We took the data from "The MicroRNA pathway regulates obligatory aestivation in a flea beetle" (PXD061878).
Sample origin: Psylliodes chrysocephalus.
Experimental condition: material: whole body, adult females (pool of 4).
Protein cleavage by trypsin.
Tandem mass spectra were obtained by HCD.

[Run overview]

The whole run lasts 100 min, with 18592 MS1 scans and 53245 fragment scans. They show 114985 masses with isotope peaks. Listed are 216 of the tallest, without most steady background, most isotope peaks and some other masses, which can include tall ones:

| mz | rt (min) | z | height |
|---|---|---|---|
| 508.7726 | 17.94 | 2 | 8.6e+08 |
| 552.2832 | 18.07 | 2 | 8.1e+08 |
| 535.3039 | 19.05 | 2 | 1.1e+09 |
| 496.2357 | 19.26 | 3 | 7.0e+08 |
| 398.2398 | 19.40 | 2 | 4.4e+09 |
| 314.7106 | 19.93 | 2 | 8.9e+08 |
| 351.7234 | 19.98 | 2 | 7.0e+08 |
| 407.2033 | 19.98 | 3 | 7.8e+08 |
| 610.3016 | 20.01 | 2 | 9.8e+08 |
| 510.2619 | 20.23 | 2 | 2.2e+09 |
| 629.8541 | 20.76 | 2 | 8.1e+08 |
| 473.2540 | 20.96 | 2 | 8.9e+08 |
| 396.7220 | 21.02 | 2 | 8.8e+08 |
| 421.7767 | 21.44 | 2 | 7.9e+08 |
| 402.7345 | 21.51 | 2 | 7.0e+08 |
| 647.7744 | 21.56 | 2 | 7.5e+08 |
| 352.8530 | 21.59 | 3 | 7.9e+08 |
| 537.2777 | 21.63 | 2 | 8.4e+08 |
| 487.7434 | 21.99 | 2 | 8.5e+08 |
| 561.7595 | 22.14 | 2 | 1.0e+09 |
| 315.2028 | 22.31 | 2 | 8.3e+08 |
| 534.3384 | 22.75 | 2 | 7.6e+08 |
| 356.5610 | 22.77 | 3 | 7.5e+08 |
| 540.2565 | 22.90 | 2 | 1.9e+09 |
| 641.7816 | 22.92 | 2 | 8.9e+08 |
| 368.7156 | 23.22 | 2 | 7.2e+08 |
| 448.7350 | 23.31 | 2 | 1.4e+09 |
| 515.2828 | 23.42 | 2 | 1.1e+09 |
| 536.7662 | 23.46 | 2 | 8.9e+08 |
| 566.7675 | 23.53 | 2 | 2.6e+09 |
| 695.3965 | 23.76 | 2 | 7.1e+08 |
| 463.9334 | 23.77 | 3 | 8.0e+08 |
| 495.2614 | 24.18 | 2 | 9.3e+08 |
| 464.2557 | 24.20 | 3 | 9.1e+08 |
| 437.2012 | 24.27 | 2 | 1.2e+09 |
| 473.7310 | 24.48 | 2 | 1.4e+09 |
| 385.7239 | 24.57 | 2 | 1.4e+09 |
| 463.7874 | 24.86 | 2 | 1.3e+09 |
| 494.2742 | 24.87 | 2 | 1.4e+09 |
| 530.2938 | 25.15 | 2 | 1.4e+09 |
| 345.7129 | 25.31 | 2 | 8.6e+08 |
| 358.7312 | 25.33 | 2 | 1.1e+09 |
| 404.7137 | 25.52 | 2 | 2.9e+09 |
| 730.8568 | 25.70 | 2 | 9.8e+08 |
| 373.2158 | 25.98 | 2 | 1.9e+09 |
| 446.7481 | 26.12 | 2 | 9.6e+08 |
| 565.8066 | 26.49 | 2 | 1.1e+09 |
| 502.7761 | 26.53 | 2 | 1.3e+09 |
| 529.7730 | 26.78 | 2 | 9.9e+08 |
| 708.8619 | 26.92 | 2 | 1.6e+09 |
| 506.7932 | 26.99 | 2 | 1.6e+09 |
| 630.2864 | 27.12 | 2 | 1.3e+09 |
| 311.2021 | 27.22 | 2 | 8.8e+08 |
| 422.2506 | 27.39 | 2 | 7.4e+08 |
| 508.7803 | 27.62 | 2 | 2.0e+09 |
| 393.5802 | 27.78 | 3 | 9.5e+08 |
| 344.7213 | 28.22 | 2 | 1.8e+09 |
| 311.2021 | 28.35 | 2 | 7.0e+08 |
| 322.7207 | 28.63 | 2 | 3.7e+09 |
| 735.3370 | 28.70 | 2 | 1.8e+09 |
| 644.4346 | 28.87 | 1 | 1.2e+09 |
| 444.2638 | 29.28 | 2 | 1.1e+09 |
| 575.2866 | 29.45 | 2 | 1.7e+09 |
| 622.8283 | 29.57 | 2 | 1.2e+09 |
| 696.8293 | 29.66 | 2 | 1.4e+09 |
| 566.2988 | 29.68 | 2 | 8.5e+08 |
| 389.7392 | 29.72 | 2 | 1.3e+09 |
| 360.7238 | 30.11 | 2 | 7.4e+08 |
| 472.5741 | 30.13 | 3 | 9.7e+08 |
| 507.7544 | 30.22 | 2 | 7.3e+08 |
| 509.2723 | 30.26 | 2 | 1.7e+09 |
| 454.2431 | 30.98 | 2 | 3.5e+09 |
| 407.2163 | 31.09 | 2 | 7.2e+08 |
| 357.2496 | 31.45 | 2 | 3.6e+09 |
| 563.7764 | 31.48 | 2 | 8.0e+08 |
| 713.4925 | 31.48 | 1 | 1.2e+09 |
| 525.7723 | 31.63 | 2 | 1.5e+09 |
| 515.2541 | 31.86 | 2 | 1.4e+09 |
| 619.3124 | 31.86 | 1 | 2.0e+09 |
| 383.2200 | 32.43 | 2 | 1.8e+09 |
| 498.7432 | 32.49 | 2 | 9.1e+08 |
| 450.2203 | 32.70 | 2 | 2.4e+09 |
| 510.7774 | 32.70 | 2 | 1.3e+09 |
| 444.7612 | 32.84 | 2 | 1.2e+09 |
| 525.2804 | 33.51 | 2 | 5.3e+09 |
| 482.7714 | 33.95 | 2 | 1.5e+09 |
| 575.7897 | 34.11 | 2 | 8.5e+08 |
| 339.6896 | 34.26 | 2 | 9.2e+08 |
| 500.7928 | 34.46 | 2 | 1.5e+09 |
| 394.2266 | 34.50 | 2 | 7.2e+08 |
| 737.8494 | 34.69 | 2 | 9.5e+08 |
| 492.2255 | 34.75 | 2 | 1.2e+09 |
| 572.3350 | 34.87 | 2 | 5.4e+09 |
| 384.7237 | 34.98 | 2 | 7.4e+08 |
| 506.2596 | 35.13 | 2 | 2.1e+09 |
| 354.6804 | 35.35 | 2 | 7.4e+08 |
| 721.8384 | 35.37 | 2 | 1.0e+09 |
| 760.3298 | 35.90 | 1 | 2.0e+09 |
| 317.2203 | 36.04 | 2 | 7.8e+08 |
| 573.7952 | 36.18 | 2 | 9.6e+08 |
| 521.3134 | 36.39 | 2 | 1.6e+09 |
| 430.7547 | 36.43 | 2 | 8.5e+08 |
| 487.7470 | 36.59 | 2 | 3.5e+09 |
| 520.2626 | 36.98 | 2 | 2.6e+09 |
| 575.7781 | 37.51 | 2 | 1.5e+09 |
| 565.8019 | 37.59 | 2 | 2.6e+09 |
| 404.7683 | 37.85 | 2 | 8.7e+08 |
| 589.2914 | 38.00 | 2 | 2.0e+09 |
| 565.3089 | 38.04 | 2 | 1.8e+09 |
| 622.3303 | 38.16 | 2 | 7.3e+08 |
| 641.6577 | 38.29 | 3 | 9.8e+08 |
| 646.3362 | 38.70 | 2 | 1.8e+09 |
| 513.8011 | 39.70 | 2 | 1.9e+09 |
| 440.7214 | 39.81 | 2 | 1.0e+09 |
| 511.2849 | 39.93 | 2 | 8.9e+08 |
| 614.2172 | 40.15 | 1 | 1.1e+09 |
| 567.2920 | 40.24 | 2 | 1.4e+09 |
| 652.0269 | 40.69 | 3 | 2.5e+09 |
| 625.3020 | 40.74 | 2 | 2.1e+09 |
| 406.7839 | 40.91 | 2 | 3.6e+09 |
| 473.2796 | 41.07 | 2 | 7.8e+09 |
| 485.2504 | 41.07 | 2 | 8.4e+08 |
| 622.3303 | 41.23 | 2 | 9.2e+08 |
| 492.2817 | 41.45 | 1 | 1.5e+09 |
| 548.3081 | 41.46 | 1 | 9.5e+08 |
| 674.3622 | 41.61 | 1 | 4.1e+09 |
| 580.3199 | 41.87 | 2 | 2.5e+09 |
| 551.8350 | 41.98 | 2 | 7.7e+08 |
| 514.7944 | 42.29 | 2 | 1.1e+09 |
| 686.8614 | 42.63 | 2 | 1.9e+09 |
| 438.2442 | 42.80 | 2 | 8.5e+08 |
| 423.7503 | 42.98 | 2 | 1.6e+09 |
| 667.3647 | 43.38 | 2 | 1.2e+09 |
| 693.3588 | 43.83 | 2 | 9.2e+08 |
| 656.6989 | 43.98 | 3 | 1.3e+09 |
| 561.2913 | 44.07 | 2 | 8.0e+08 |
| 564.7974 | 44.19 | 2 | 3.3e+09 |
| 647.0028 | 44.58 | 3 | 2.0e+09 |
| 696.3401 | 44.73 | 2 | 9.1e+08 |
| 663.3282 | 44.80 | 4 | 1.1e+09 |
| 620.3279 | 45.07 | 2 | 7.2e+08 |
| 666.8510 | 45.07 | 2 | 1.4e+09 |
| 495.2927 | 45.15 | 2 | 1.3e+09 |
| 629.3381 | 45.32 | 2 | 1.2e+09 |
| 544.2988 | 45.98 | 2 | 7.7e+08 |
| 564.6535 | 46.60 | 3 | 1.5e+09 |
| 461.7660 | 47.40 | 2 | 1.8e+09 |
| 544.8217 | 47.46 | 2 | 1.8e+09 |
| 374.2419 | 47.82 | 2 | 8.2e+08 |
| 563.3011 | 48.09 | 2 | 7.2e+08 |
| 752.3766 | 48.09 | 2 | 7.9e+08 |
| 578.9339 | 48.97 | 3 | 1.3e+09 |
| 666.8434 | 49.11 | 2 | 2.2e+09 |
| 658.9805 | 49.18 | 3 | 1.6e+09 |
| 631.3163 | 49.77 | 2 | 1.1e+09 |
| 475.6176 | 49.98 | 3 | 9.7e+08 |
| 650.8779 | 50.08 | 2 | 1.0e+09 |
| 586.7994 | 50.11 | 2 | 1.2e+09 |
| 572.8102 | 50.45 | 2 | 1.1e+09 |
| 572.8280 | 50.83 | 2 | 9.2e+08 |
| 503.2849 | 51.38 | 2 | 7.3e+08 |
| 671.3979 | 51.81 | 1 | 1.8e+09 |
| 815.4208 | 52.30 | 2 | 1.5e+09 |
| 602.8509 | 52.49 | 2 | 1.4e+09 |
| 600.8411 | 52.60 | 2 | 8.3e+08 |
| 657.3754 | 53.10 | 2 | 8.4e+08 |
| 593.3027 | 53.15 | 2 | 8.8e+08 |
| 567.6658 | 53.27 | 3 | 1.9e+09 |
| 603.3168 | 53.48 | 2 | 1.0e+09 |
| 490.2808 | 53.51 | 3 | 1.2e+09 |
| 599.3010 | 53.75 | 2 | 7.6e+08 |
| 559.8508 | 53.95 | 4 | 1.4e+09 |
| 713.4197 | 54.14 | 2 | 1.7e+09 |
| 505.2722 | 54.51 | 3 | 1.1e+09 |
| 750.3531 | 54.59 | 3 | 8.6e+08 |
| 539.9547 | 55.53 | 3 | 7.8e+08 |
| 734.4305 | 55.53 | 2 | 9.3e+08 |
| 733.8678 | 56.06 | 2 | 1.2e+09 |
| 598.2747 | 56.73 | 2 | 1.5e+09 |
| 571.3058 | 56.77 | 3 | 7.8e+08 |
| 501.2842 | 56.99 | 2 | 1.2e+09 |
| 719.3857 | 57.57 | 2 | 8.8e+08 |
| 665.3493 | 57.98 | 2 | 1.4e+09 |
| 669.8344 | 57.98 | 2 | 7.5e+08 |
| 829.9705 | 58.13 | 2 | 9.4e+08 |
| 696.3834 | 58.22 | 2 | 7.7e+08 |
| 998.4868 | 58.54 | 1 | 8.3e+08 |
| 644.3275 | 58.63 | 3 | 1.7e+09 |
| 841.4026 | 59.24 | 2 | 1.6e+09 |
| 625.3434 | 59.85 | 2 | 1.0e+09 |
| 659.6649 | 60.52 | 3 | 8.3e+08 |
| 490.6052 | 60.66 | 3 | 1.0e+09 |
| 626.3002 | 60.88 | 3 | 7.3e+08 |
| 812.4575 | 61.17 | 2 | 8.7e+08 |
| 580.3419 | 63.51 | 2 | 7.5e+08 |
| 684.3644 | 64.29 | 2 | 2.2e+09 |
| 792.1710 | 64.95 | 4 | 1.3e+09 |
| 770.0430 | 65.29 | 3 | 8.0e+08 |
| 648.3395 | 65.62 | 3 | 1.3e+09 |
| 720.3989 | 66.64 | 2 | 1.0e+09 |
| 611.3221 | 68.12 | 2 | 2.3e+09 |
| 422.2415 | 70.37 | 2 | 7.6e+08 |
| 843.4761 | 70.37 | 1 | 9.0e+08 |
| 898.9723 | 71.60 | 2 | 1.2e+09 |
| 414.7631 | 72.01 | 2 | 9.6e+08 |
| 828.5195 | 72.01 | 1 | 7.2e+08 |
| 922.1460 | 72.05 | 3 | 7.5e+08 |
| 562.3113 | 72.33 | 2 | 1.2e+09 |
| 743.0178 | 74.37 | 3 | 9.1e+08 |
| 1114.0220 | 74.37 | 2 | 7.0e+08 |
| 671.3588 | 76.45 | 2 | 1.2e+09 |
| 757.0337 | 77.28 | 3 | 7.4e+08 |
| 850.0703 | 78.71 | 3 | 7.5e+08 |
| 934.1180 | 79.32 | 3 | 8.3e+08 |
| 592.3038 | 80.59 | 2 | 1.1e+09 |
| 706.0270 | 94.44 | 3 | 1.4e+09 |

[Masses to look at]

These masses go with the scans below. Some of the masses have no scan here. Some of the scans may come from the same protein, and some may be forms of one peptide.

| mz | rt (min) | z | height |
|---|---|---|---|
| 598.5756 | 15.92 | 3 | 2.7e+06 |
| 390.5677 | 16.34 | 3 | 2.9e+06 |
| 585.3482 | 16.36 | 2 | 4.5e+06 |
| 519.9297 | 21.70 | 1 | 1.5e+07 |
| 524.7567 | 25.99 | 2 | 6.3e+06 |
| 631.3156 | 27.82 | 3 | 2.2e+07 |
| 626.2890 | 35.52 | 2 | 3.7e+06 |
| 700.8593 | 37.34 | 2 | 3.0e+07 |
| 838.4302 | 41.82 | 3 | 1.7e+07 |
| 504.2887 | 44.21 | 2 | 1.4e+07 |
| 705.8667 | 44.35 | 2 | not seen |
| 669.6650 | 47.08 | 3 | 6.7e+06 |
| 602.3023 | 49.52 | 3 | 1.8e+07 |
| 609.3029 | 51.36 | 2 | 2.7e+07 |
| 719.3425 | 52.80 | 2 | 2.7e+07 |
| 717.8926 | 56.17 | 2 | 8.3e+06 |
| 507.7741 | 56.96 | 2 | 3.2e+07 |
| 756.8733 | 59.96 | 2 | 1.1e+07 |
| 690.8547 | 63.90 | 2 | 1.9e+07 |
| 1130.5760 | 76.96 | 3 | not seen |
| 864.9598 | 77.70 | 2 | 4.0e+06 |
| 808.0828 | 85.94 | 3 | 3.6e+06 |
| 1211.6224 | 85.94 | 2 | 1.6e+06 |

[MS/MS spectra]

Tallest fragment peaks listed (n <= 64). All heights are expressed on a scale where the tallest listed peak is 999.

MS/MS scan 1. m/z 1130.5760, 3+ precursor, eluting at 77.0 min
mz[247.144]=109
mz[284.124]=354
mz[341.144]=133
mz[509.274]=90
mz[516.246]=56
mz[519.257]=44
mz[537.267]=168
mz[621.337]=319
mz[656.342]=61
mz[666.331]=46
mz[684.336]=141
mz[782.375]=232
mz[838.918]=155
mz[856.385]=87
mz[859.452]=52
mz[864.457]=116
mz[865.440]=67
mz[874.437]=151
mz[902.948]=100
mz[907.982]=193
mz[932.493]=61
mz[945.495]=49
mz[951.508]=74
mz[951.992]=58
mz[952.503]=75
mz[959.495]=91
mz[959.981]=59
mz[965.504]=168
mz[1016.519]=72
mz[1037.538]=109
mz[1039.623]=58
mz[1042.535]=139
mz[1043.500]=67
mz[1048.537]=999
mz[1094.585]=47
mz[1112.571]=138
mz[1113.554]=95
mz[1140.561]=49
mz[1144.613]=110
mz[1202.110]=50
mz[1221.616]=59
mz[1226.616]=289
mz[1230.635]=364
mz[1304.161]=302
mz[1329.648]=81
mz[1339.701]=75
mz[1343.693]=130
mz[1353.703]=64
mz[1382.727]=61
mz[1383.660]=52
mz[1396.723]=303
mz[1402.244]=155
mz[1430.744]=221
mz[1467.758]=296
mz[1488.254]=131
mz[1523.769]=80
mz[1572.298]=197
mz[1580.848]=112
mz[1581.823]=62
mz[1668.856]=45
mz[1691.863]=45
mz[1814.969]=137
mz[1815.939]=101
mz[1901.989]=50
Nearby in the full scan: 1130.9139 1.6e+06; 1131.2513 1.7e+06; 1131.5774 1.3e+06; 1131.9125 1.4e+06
Fragment annotation: y7 (932.49), y11 (1343.69), y14 +PLD (1668.86), b9 (945.50), y19-H2O^2 (1113.55)
Likeliest peptide: SITN[+0.9840]TSLNLSIYHGFAPLDPSNITLQEWQK picked at isotope +1
Match probability: 25%
Other candidates: SITNTSLN[+0.9840]LSIYHGFAPLDPSNITLQEWQK picked at isotope +1 20%; SITNTSLNLSIYHGFAPLDPSNITLQEWQK picked at isotope +2 15%
The extra dalton could be deamidation or an isotope peak.

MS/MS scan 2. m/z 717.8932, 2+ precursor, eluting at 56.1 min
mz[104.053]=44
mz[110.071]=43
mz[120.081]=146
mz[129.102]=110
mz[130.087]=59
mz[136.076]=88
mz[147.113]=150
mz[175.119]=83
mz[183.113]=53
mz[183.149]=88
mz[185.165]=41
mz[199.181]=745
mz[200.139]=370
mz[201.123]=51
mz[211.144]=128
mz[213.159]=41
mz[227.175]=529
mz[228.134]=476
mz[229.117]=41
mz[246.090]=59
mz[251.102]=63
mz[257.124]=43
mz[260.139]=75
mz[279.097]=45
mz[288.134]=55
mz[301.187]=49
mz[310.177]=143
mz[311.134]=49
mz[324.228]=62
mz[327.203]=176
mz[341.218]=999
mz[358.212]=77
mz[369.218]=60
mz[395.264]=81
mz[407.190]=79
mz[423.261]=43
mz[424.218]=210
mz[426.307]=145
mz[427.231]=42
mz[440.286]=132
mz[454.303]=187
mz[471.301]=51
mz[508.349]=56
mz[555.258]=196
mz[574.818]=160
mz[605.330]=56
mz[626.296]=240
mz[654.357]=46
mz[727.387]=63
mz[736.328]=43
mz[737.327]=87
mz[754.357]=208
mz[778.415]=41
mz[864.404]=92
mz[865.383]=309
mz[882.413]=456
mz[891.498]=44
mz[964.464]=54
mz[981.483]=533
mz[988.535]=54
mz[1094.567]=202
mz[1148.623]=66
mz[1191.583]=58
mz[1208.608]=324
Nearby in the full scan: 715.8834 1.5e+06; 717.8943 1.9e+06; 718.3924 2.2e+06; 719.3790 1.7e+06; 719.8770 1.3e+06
Fragment annotation: y1 +K (147.11), y2 +Y (310.18), y3 +N (424.22), y4 +M (555.26), y5 +A (626.30), y6 +Q (754.36), y7 +Q (882.41), y8 +V (981.48), y9 +L (1094.57), y10 +N (1208.61), b2 +IL (227.18), b3 +N (341.22), b4 +L (454.30), y1-H2O (129.10), y1-NH3 (130.09), y3-NH3 (407.19), y6-NH3 (737.33), y7-NH3 (865.38), y8-NH3 (964.46), y10-NH3 (1191.58), a2 (199.18), a4 (426.31), int. LV-CO (185.17), int. LN-CO (200.14), int. LV (213.16), int. LN (228.13), int. MN (246.09), int. QQ (257.12), int. NLV (327.20), int. VQQA (427.23), int. LNLV (440.29), immonium M (104.05), immonium Y (136.08)
Likeliest peptide: ILNLVQQAMNYK
Match probability: 99%

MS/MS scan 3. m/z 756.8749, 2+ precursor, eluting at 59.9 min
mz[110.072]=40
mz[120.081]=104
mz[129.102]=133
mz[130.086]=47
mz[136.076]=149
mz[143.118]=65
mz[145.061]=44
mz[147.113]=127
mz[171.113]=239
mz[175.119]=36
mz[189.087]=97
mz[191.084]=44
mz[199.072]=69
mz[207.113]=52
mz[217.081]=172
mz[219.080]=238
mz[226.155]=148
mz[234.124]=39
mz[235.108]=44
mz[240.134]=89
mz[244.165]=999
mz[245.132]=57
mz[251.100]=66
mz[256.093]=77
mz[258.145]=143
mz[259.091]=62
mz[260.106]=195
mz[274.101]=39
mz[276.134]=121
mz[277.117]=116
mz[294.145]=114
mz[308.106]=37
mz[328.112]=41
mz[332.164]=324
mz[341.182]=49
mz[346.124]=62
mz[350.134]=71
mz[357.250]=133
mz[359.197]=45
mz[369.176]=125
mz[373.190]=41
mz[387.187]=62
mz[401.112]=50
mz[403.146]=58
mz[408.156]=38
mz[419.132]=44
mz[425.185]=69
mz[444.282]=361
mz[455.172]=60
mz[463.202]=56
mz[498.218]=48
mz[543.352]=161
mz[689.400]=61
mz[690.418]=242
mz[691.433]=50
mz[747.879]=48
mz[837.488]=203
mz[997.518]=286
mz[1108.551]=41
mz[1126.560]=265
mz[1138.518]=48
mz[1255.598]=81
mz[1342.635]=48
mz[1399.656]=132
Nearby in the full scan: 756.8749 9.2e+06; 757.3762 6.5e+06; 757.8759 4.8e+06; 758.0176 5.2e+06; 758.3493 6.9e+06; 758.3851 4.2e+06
Fragment annotation: y1 +K (147.11), y2 +P (244.17), y3 +L (357.25), y4 +S (444.28), y5 +V (543.35), y6 +F (690.42), y7 +F (837.49), y8 +C[+57.0215] (997.52), y9 +E (1126.56), y10 +E (1255.60), y11 +S (1342.64), y12 +G (1399.66), b2 +LG (171.11), b3 +S (258.15), b4 +E (387.19), y1-H2O (129.10), y1-NH3 (130.09), y2-H2O (226.16), y9-H2O (1108.55), b3-H2O (240.13), b4-H2O (369.18), b5-H2O (498.22), a2 (143.12), int. GS (145.06), int. SE-CO (189.09), int. SE-H2O (199.07), int. SE (217.08), int. GSE-H2O (256.09), int. EE (259.09), int. GSE (274.10), int. C[+57.0215]F (308.11), int. SEE-H2O (328.11), int. SEE (346.12), int. GSEE (403.15), int. C[+57.0215]FF (455.17), immonium F (120.08)
Likeliest peptide: LGSEEC[+57.0215]FFVSLPK
Match probability: 99%

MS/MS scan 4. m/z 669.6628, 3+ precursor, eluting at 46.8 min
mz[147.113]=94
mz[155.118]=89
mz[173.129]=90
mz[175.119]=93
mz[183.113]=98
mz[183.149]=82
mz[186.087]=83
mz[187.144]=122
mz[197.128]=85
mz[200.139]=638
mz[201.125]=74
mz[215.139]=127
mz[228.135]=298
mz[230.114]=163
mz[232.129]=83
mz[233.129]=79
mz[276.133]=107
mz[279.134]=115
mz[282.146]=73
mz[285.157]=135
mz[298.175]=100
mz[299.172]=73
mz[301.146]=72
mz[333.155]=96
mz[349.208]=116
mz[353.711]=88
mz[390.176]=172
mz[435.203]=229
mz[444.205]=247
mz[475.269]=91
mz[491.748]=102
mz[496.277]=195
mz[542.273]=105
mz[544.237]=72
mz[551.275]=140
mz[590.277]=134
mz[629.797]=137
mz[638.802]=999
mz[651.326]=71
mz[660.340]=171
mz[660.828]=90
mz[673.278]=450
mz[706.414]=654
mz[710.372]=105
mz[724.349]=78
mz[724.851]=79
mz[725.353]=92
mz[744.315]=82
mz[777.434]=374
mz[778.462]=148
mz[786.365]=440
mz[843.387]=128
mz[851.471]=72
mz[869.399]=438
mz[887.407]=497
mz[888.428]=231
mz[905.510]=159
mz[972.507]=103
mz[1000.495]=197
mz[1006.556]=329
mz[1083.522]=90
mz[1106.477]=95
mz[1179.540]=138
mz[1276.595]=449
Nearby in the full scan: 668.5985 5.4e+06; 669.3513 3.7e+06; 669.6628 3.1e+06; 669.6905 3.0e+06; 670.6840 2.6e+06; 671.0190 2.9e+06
Fragment annotation: y1 +K (147.11), y10 (1179.54), y10^2 (590.28), y11 +P (1276.60), y11^2 (638.80), b2 +NI (228.14), b3 +G (285.16), y11-H2O^2 (629.80), b5-H2O (542.27), a2 (200.14), int. PPS (282.15), int. QGI (299.17), int. GFQ (333.16), int. GFQG (390.18)
Likeliest peptide: NIGFQGIPPSAFYNESHK picked at isotope +1
Match probability: 70%

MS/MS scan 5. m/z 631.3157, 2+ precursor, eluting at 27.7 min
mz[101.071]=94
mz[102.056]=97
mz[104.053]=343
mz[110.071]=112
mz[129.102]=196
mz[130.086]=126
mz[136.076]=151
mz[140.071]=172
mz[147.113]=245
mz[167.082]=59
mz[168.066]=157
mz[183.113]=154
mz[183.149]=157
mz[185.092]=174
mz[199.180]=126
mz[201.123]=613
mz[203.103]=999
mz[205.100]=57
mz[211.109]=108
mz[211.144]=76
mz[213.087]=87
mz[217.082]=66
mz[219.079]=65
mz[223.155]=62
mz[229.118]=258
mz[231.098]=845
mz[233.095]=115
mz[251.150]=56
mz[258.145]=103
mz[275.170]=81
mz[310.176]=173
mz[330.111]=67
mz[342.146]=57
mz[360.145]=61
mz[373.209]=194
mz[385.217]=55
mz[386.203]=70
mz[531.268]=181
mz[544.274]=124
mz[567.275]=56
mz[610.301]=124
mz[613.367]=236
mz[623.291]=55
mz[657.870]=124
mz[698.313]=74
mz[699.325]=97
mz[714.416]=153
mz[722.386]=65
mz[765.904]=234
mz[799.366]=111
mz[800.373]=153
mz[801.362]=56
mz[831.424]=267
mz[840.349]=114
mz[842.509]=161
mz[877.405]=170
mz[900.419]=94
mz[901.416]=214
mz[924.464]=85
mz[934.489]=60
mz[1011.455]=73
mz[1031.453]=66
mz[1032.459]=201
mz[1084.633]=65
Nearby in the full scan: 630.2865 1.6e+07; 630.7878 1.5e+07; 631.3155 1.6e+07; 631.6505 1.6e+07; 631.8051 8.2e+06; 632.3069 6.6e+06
Fragment annotation: no assignments
Likeliest peptide: no peptide assigned
Seems to contain ions of: EVMTTMEQYK/2 at m/z 630.29, with y1 (147.11), b2 (229.12), y2 (310.18), y4 (567.28), y5 (698.31), y6 (799.37), y7 (900.42), y8 (1031.45)

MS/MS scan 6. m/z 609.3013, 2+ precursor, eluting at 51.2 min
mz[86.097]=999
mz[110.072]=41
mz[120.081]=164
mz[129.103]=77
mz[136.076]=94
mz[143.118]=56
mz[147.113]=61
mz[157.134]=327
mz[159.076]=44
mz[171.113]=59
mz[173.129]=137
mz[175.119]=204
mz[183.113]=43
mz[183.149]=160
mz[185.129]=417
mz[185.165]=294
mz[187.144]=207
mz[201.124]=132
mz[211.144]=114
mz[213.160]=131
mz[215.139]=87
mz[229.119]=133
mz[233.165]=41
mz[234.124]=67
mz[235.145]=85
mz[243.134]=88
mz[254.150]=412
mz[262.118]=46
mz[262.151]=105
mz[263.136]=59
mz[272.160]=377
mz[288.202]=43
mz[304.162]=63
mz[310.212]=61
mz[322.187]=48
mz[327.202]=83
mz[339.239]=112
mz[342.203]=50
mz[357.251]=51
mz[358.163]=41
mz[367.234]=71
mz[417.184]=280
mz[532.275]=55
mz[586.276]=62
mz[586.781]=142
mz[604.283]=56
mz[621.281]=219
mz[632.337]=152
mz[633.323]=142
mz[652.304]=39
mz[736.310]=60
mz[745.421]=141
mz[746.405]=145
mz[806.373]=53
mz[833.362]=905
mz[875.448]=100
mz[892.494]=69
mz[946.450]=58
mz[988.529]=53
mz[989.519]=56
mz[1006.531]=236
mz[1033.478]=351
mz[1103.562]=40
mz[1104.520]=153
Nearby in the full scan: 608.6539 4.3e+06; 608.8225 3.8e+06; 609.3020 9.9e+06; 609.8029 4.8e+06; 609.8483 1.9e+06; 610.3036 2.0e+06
Fragment annotation: y1 +R (175.12), y2 +E (304.16), y4 +MW (621.28), y5 +D (736.31), y6 +P (833.36), y6^2 (417.18), y7 +L (946.45), y8 +S (1033.48), y9 +A (1104.52), b2 +IA (185.13), b3 +S (272.16), b3-H2O (254.15), b4-H2O (367.23), a2 (157.13), int. AS (159.08), int. SL-CO (173.13), int. SL-H2O (183.11), int. LP-CO (183.15), int. SL (201.12), int. LP (211.14), immonium L/I (86.10)
Likeliest peptide: IASLPDMWER
Match probability: 99%
Likely also present: LDLELTVEER/2 at m/z 608.83, with b2 (229.12), b3 (342.20), y4 (532.28), y5 (633.32), y6 (746.41), y7 (875.45), y8 (988.53), y9 (1103.56)

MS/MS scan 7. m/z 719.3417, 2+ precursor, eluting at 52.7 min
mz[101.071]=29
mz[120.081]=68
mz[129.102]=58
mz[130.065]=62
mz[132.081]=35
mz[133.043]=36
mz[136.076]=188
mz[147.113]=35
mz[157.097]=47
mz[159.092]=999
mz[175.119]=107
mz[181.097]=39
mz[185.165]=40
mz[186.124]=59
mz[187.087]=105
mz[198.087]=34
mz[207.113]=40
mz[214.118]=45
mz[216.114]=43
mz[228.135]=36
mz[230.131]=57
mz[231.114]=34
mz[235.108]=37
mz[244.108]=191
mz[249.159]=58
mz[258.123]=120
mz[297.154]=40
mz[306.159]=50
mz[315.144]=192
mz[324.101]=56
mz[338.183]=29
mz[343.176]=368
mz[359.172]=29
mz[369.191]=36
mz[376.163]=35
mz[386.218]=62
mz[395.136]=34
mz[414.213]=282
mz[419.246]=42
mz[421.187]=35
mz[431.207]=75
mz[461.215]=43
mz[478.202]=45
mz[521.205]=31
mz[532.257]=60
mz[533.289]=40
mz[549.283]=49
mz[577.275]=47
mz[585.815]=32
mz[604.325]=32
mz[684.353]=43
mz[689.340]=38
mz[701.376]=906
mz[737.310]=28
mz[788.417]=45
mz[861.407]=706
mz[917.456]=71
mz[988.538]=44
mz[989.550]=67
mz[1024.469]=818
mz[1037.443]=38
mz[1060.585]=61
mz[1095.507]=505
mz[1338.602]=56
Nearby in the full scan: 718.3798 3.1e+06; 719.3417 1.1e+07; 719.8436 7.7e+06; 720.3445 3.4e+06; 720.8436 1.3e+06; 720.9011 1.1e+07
Fragment annotation: y1 +R (175.12), y2 +M (306.16), y3 +L (419.25), y4 +N (533.29), y5 +A (604.33), y6 +P (701.38), y7 +C[+57.0215] (861.41), y7^2 (431.21), y8 +Y (1024.47), y9 +A (1095.51), y11 +GW (1338.60), b2 +VG (157.10), b3 +W (343.18), b4 +A (414.21), b5 +Y (577.28), b6 +C[+57.0215] (737.31), y6-NH3 (684.35), a2 (129.10), a4 (386.22), a5 (549.28), int. AY-CO (207.11), int. GW-CO (216.11), int. NL (228.14), int. WA-CO (230.13), int. AY (235.11), int. GW (244.11), int. WA (258.12), int. GWA (315.14), int. YC[+57.0215] (324.10), int. NLM (359.17), int. AYC[+57.0215] (395.14), int. WAY (421.19), immonium C(cam) (133.04), immonium Y (136.08), immonium W (159.09)
Likeliest peptide: VGWAYC[+57.0215]PANLMR
Match probability: 99%

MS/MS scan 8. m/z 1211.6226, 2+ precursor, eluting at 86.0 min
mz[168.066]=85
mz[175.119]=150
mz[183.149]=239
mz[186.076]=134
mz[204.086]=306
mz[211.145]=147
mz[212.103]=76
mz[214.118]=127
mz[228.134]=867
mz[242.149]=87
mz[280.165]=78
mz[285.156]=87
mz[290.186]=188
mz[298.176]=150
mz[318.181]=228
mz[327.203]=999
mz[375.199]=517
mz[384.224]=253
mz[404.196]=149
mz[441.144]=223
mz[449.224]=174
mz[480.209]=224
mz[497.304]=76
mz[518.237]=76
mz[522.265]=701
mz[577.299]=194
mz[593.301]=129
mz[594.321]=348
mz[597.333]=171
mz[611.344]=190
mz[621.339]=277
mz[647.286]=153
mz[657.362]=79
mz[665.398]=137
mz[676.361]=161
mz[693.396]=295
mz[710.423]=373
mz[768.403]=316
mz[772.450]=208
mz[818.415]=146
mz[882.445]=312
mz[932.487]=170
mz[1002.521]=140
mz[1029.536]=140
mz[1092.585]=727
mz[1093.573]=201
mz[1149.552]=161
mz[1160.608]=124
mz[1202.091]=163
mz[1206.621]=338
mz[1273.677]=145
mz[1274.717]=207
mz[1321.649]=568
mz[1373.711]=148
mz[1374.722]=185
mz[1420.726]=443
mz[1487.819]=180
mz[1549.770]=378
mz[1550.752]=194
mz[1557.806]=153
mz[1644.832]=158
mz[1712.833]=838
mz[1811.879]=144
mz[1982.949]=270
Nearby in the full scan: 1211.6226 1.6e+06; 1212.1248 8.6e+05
Fragment annotation: y3 +GNK (318.18), y4 +G (375.20), y5 +F (522.27), y6 +V (621.34), y7 +F (768.40), y8 +N (882.45), y10 +PL (1092.59), y11 +N (1206.62), y12 +D (1321.65), y13 +V (1420.73), y14 +E (1549.77), y15 +Y (1712.83), y16 +V (1811.88), y18 +GN (1982.95), b2 +LN (228.13), b3 +V (327.20), b5 +LG (497.30), b6 +N (611.34), b7 +V (710.42), b9 +YE (1002.52), b6-NH3 (594.32), b7-NH3 (693.40), int. PL-CO (183.15), int. PL (211.15), int. NP (212.10), int. NV (214.12), int. LGN (285.16), int. NVLG (384.22)
Likeliest peptide: LNVLGNVYEVDNPLNFVFGGNK
Match probability: 99%

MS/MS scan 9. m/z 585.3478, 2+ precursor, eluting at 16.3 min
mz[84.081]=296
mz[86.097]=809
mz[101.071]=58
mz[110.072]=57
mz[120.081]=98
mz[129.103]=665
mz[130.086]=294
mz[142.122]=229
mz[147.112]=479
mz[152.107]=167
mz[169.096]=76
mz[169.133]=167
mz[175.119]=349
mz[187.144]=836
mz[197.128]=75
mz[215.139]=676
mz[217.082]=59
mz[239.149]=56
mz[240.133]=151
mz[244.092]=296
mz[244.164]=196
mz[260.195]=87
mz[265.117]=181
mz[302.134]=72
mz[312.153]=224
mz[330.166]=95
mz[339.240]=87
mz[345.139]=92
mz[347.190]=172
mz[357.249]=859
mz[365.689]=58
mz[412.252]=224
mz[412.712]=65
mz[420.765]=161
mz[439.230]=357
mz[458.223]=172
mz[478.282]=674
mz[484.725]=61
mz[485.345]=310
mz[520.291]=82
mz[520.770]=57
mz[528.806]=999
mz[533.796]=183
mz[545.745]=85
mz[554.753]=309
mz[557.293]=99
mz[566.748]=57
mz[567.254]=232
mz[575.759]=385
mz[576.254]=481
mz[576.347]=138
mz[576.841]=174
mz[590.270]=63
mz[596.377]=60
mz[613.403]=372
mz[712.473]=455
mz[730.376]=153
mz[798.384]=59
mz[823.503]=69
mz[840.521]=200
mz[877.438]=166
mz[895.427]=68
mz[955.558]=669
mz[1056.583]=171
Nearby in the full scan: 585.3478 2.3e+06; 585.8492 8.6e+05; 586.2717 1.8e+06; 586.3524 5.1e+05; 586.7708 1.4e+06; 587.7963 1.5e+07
Fragment annotation: y1 +K (147.11), y2 +L (260.20), y3 +P (357.25), y4 +K (485.35), y5 +Q (613.40), y6 +V (712.47), y7 +Q (840.52), y7^2 (420.77), y8 +D (955.56), y8^2 (478.28), y9^2 +T (528.81), b2 +LT (215.14), b3 +D (330.17), b4 +Q (458.22), b5 +V (557.29), y1-H2O (129.10), y1-NH3 (130.09), y3-H2O (339.24), y5-NH3 (596.38), y7-NH3 (823.50), y7-NH3^2 (412.25), y9-NH3^2 (520.29), b2-H2O (197.13), b3-H2O (312.15), a2 (187.14), precursor-H2O^2 (576.35), precursor-NH3^2 (576.84), int. TD (217.08), int. DQ (244.09), int. TDQ (345.14), immonium K-NH3 (84.08), immonium L/I (86.10), immonium Q (101.07)
Likeliest peptide: LTDQVQKPLK
Match probability: 99%

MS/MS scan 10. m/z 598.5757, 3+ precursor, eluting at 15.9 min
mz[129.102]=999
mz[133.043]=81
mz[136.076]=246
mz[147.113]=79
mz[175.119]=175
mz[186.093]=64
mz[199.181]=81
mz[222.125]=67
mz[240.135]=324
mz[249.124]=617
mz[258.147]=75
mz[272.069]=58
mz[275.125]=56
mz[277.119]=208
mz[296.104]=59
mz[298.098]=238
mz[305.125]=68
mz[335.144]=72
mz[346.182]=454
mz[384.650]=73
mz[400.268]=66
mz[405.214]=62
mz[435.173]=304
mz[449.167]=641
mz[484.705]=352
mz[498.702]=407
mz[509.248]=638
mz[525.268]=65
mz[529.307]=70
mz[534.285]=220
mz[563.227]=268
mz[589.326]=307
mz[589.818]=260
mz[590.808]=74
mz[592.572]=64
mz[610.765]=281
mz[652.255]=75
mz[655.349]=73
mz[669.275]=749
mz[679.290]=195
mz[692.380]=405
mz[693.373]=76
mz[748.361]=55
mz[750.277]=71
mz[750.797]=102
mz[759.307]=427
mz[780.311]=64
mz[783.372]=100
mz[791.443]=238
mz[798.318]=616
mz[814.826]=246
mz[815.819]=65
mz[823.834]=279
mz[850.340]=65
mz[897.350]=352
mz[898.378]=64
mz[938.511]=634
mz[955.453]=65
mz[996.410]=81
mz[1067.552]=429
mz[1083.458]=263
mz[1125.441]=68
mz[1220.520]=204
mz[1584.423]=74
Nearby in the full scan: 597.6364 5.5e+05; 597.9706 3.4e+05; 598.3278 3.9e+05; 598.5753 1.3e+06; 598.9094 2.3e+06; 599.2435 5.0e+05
Fragment annotation: y1 +R (175.12), y3 +GN (346.18), y4 +Y (509.25), y5 +C[+57.0215] (669.28), y5^2 (335.14), y6 +E (798.32), y9 +GEV (1083.46), y10 +H (1220.52), y10^2 (610.77), y11^2 +H (679.29), y12^2 +C[+57.0215] (759.31), y13^2 +E (823.83), b2 +FE (277.12), b6^2 (384.65), b7^2 +E (449.17), b8 +V (996.41), b8^2 (498.70), b9 +E (1125.44), b9^2 (563.23), y5-NH3 (652.26), y6-H2O (780.31), y12-NH3^2 (750.80), y13-H2O^2 (814.83), b6-H2O (750.28), a2 (249.12), precursor-H2O^3 (592.57), int. HH (275.13), int. C[+57.0215]H (298.10), immonium C(cam) (133.04), immonium Y (136.08)
Likeliest peptide: FEC[+57.0215]HHGEVEC[+57.0215]YGNR
Match probability: 99%

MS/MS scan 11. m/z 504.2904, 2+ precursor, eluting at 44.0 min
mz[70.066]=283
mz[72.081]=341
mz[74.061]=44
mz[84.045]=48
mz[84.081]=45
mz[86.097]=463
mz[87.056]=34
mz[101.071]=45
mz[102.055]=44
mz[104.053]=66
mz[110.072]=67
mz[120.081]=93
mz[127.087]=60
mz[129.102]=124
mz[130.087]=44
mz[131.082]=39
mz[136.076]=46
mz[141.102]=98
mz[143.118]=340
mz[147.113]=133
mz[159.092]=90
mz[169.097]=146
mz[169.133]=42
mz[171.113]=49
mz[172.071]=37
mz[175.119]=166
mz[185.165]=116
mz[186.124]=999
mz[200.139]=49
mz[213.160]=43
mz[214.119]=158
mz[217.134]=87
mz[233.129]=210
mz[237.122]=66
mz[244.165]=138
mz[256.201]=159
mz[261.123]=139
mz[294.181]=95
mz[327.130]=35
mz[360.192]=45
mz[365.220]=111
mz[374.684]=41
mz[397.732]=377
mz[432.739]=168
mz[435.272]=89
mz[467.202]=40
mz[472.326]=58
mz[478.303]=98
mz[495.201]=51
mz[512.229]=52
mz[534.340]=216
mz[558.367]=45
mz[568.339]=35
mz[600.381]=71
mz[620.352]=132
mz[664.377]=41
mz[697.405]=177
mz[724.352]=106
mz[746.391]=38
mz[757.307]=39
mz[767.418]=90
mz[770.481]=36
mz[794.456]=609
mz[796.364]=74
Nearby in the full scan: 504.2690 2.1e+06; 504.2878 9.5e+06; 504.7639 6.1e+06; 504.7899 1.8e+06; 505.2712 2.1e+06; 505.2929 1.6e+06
Fragment annotation: y1 +R (175.12), y3 +FI (435.27), y4 +V (534.34), y5 +Y (697.41), y6 +P (794.46), y6^2 (397.73), b2 +NV (214.12), a1 (87.06), a2 (186.12), int. PY-CO (233.13), int. PY (261.12), int. VPY (360.19), immonium P (70.07), immonium V (72.08), immonium L/I (86.10), immonium F (120.08), immonium Y (136.08)
Likeliest peptide: NVPYVFIR
Match probability: 90%

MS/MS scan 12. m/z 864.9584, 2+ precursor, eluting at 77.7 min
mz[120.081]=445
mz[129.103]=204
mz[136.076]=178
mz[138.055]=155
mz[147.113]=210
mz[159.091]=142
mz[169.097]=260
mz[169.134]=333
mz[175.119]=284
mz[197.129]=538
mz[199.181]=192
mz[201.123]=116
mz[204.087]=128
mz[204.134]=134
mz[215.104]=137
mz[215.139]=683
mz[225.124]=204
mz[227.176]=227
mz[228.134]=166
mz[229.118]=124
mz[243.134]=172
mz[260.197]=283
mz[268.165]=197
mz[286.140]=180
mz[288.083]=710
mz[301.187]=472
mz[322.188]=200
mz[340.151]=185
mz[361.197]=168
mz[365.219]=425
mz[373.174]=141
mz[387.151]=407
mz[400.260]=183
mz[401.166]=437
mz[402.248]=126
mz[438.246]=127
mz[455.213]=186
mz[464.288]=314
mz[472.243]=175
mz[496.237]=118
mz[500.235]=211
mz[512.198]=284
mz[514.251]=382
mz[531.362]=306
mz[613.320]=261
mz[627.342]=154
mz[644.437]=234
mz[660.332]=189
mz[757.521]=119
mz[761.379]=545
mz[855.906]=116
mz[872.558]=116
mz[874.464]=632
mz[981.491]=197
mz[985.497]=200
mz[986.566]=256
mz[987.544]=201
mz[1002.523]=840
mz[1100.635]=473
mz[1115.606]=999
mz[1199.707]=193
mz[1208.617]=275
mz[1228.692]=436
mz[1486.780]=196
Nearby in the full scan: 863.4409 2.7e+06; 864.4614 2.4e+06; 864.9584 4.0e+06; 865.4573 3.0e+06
Fragment annotation: y1 +R (175.12), y3 +NL (402.25), y5 +EE (660.33), y6 +T (761.38), y7 +L (874.46), y8 +Q (1002.52), y9 +L (1115.61), y10 +L (1228.69), b2 +VD (215.10), b4 +GD (387.15), b5 +L (500.24), b6 +L (613.32), y8-NH3 (985.50), a5 (472.24), int. GDL (286.14), int. DGD (288.08), int. DGDL (401.17)
Likeliest peptide: VDGDLLLQLTEENLR picked at isotope +1
Match probability: 90%

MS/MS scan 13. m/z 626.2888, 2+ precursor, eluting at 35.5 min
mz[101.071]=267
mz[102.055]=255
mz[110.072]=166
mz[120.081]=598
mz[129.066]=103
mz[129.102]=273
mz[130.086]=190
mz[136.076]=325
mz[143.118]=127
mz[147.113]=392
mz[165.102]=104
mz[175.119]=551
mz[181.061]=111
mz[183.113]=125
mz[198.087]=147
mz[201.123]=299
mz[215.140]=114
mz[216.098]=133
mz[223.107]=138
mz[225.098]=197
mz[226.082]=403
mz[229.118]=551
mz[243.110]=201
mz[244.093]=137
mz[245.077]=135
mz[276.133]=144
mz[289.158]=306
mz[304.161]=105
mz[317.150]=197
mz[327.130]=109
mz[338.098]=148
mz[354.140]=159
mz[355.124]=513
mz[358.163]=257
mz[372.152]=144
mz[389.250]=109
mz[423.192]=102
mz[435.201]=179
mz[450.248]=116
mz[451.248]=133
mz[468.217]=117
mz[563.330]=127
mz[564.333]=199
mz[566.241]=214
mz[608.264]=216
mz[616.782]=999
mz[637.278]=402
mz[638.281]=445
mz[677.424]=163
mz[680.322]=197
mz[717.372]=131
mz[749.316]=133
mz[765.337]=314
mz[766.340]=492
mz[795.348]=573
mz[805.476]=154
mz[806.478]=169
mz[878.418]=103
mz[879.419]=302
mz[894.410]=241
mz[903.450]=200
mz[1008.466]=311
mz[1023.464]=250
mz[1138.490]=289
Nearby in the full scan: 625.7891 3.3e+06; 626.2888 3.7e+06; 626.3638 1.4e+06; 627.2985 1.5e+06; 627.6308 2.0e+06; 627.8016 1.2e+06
Fragment annotation: y1 +R (175.12), y3 +TL (389.25), y5 +C[+57.0215]M (680.32), y6 +D (795.35), y7 +V (894.41), y8 +E (1023.46), y9 +D (1138.49), b2 +ID (229.12), b3 +E (358.16), a2 (201.12), immonium E (102.06)
Likeliest peptide: IDEVDC[+57.0215]MTLR
Match probability: 99%
Likely also present: QNELQAMMER/2 at m/z 625.29, with b2 (243.11), y2 (304.16), b3 (372.15), y3 (435.20), y4 (566.24), y5 (637.28), y6 (765.34), y7 (878.42)

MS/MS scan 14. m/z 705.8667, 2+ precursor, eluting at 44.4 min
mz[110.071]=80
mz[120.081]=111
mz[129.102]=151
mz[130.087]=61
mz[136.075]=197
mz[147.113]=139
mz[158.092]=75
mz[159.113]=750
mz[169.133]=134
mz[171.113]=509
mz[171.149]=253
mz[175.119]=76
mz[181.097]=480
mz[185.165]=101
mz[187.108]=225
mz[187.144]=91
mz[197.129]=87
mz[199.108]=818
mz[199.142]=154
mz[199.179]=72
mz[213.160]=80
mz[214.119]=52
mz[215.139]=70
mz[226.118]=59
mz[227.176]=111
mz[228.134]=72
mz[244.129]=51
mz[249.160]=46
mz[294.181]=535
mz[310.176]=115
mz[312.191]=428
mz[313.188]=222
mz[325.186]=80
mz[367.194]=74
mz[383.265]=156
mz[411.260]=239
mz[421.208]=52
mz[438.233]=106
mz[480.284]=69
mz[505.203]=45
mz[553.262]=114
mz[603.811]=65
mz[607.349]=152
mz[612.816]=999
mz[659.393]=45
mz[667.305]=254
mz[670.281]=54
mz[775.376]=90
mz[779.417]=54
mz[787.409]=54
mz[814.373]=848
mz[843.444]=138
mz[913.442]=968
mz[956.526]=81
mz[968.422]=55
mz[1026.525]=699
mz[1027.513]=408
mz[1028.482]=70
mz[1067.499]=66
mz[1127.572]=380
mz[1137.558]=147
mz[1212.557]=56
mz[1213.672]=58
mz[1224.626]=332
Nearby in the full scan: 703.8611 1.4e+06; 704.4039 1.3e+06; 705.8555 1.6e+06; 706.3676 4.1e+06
Fragment annotation: y1 +K (147.11), y2 +Y (310.18), y3 +Q (438.23), y4 +D (553.26), y5 +N (667.31), y6 +F (814.37), y7 +V (913.44), y8 +I (1026.53), y9 +T (1127.57), y10 +P (1224.63), y10^2 (612.82), b2 +SV (187.11), y1-H2O (129.10), y1-NH3 (130.09), y3-NH3 (421.21), y10-H2O^2 (603.81), b4-H2O (367.19), b5-H2O (480.28), a2 (159.11), int. VP-CO (169.13), int. PT-CO (171.11), int. PT-H2O (181.10), int. IV-CO (185.17), int. TI-CO (187.14), int. VP (197.13), int. PT (199.11), int. IV (213.16), int. TI (215.14), int. PTI-H2O (294.18), int. PTI (312.19), int. VPTI (411.26), int. FNDQ (505.20), immonium F (120.08), immonium Y (136.08)
Likeliest peptide: SVPTIVFNDQYK
Match probability: 99%

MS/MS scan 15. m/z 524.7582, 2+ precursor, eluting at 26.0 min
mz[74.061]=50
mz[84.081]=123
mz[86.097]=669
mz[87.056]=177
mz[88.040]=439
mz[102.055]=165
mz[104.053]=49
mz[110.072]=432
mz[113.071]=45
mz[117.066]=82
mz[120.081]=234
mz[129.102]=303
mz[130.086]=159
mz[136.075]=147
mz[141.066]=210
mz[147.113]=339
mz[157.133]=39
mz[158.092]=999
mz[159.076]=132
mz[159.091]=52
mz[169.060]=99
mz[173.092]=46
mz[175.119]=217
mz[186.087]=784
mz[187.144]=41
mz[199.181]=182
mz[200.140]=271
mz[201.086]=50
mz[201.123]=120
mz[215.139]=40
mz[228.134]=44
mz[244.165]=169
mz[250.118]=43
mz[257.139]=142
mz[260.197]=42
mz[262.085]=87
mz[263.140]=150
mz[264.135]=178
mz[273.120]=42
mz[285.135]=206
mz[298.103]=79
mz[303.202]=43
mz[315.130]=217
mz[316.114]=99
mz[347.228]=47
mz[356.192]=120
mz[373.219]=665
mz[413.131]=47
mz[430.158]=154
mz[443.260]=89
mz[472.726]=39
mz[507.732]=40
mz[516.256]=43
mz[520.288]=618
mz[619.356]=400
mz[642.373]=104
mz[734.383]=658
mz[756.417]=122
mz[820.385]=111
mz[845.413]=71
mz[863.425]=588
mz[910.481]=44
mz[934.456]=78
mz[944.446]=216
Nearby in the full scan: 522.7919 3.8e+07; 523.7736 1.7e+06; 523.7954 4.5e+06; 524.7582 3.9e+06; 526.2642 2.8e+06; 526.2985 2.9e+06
Fragment annotation: y1 +R (175.12), y3 +PT (373.22), y4 +F (520.29), y5 +V (619.36), y6 +D (734.38), y7 +E (863.43), y8 +A (934.46), b2 +NA (186.09), b3 +E (315.13), b4 +D (430.16), y3-NH3 (356.19), y7-H2O (845.41), b2-NH3 (169.06), b3-NH3 (298.10), b4-NH3 (413.13), a1 (87.06), a2 (158.09), int. AE-CO (173.09), int. AE (201.09), int. AED (316.11), immonium T (74.06), immonium D (88.04), immonium E (102.06), immonium F (120.08)
Likeliest peptide: NAEDVFPTR
Match probability: 99%

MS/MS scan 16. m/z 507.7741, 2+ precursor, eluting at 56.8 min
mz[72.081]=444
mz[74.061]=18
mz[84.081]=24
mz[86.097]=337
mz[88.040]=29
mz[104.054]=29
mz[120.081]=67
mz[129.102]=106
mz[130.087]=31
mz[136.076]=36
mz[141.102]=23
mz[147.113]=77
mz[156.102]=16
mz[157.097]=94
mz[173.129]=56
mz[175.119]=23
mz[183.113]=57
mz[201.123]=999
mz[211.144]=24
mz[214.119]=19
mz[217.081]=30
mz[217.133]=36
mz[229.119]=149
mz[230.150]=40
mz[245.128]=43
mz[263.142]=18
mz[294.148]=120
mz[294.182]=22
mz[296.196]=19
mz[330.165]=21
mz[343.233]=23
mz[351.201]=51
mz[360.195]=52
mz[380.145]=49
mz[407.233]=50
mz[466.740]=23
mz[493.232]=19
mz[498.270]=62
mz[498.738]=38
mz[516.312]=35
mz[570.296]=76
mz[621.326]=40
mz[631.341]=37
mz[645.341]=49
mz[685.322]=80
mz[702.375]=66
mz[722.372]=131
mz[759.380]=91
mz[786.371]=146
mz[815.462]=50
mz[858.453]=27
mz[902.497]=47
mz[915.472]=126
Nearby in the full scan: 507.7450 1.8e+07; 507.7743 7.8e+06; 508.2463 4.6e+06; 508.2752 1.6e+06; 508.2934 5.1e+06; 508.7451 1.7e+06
Fragment annotation: y1 +K (147.11), y2 +F (294.18), y3 +G (351.20), y4 +F (498.27), y5 +F (645.34), y6 +N (759.38), y7 +V (858.45), y8 +G (915.47), b2 +VG (157.10), y1-NH3 (130.09), a2 (129.10), immonium V (72.08), immonium K-NH3 (84.08), immonium F (120.08)
Likeliest peptide: VGVNFFGFK
Match probability: 99%

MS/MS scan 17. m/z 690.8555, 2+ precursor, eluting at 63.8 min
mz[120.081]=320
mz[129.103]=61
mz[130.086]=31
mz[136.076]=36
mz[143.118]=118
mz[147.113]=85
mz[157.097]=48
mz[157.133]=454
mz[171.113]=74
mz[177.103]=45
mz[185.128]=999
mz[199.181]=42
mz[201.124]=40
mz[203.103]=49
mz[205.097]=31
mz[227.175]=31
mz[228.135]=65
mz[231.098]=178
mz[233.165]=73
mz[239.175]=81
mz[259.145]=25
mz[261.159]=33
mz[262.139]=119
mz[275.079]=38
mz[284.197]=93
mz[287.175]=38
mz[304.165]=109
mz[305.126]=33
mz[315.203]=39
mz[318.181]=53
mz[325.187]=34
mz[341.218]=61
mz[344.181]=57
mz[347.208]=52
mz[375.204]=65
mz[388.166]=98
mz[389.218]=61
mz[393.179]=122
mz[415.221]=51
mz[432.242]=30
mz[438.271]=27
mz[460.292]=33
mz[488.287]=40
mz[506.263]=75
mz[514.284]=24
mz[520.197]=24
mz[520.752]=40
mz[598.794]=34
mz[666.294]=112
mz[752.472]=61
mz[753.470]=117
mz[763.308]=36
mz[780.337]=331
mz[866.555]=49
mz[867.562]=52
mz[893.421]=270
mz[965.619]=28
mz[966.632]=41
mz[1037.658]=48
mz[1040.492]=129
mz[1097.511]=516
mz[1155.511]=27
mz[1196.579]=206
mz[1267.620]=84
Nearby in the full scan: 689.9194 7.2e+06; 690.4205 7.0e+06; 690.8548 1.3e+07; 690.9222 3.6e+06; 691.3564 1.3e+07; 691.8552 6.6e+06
Fragment annotation: y1 +K (147.11), y2 +D (262.14), y3 +M (393.18), y4 +L (506.26), y5 +C[+57.0215] (666.29), y6 +N (780.34), y7 +I (893.42), y8 +F (1040.49), y8^2 (520.75), y9 +G (1097.51), y10 +V (1196.58), y10^2 (598.79), y11 +A (1267.62), b2 +IA (185.13), b3 +V (284.20), b4 +G (341.22), b5 +F (488.29), y1-H2O (129.10), y1-NH3 (130.09), y6-NH3 (763.31), a2 (157.13), a5 (460.29), int. AV-CO (143.12), int. VG (157.10), int. AV (171.11), int. GF-CO (177.10), int. GF (205.10), int. IN (228.14), int. FI-CO (233.17), int. FI (261.16), int. NC[+57.0215] (275.08), int. VGF (304.17), int. GFI (318.18), int. FIN (375.20), int. INC[+57.0215] (388.17), immonium F (120.08)
Likeliest peptide: IAVGFINC[+57.0215]LMDK
Match probability: 99%
Likely also present: TEIAVLPINLPAK/2 at m/z 689.92, with b2 (231.10), y3 (315.20), b3 (344.18), b4 (415.22), b5 (514.28)

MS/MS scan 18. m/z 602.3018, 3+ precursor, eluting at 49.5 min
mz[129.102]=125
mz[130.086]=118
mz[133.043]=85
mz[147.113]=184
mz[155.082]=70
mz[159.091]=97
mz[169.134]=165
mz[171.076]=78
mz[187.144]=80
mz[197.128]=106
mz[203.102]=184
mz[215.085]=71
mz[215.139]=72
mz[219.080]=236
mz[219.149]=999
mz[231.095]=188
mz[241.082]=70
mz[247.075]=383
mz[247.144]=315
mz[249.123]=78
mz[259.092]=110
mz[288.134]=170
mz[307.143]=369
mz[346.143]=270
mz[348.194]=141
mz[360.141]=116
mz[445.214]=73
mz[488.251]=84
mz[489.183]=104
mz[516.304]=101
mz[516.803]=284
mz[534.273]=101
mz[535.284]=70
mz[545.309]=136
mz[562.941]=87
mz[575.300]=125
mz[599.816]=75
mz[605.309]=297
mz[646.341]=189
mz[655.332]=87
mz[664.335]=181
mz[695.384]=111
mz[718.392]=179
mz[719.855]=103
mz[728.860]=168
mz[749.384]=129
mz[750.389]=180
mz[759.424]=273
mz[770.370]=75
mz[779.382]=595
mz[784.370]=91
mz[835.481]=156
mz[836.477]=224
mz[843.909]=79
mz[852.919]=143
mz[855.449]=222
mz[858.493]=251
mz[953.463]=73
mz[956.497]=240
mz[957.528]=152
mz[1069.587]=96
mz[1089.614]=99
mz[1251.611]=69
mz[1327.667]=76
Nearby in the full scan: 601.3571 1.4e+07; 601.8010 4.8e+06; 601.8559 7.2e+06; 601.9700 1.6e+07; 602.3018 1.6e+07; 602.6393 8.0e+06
Fragment annotation: y1 +K (147.11), y2 +C[+57.0215] (307.14), y4 +NL (534.27), y5 +A (605.31), y6 +I (718.39), y7 +H (855.45), y8 +T (956.50), y9 +L (1069.59), y10^2 +E (599.82), y11 +E (1327.67), y11^2 (664.34), y12^2 +E (728.86), y13^2 +T (779.38), y14^2 +F (852.92), b2 +VF (247.14), b3 +T (348.19), b13^2 (749.38), y1-H2O (129.10), y1-NH3 (130.09), y11-H2O^2 (655.33), y12-H2O^2 (719.86), y13-H2O^2 (770.37), y14-H2O^2 (843.91), a2 (219.15), int. LT-CO (187.14), int. LT-H2O (197.13), int. TE-CO (203.10), int. LT (215.14), int. TE (231.10), int. EE-H2O (241.08), int. FT (249.12), int. EE (259.09), int. TEE (360.14), int. TEEE (489.18), immonium C(cam) (133.04)
Likeliest peptide: VFTEEELTHIANLC[+57.0215]K picked at isotope +1
Match probability: 99%

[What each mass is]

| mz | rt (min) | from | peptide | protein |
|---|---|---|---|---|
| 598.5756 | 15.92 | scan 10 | FEC[+57.0215]HHGEVEC[+57.0215]YGNR | Uncharacterized protein (A0A9P0CSY9) |
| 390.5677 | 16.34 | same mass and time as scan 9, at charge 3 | LTDQVQKPLK | Uncharacterized protein (A0A9P0CSY9) |
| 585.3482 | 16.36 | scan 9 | LTDQVQKPLK | Uncharacterized protein (A0A9P0CSY9) |
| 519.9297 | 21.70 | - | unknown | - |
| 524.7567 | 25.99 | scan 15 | NAEDVFPTR | Uncharacterized protein (A0A9P0CSY9) |
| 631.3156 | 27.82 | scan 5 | unknown | - |
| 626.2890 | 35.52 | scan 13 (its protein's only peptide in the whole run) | IDEVDC[+57.0215]MTLR | Tektin (A0A9P0D0D1) (rests on one peptide) |
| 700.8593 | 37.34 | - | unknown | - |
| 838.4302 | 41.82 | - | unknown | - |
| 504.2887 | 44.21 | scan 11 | NVPYVFIR | Ribosomal protein eL8/eL30/eS12/Gadd45 domain-containing protein (A0A9P0C8V3) |
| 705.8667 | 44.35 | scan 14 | SVPTIVFNDQYK | Uncharacterized protein (A0A9P0CSY9) |
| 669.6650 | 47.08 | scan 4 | NIGFQGIPPSAFYNESHK picked at isotope +1 (uncertain) | Aminotransferase class I/classII large domain-containing protein (A0A9P0G679), if the peptide is right |
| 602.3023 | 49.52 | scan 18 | VFTEEELTHIANLC[+57.0215]K picked at isotope +1 | Aminotransferase class I/classII large domain-containing protein (A0A9P0G679) |
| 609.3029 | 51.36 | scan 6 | IASLPDMWER | Aminotransferase class I/classII large domain-containing protein (A0A9P0G679) |
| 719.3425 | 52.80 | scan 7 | VGWAYC[+57.0215]PANLMR | Aminotransferase class I/classII large domain-containing protein (A0A9P0G679) |
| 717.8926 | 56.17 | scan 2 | ILNLVQQAMNYK | Ribosomal protein eL8/eL30/eS12/Gadd45 domain-containing protein (A0A9P0C8V3) |
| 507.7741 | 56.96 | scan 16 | VGVNFFGFK | Uncharacterized protein (A0A9P0CLM9) |
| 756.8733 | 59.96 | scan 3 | LGSEEC[+57.0215]FFVSLPK | Aminotransferase class I/classII large domain-containing protein (A0A9P0G679) |
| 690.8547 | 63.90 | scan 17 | IAVGFINC[+57.0215]LMDK | Uncharacterized protein (A0A9P0CSY9) |
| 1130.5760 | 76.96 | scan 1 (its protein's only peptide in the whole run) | SITN[+0.9840]TSLNLSIYHGFAPLDPSNITLQEWQK picked at isotope +1 (only a guess) | Tektin (A0A9P0D0D1), if the peptide is right (rests on one peptide) |
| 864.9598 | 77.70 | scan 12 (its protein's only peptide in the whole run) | VDGDLLLQLTEENLR picked at isotope +1 | ADP-ribosyl cyclase/cyclic ADP-ribose hydrolase (A0A9P0GK66) (rests on one peptide) |
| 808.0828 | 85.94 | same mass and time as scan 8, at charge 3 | LNVLGNVYEVDNPLNFVFGGNK | Uncharacterized protein (A0A9P0CLM9) |
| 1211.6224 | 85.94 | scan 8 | LNVLGNVYEVDNPLNFVFGGNK | Uncharacterized protein (A0A9P0CLM9) |

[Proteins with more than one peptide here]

- Scans 2 and 11: 2 peptides of Ribosomal protein eL8/eL30/eS12/Gadd45 domain-containing protein (PSYICH_LOCUS1040, A0A9P0C8V3). These scans cover residues 21-32 and 76-83 of its 127 residues.
- Scans 3, 6, 7 and 18: 4 peptides of Aminotransferase class I/classII large domain-containing protein (PSYICH_LOCUS2442, A0A9P0G679). These scans cover residues 225-239, 264-273, 291-302 and 334-346 of its 457 residues. Scan 4 may belong here too.
- Scans 8 and 16: 2 peptides of Uncharacterized protein (PSYICH_LOCUS4947, A0A9P0CLM9). These scans cover residues 111-132 and 331-339 of its 599 residues.
- Scans 9, 10, 14, 15 and 17: 5 peptides of Uncharacterized protein (PSYICH_LOCUS8312, A0A9P0CSY9). These scans cover residues 89-102, 125-136, 140-148 and 181-202 of its 253 residues.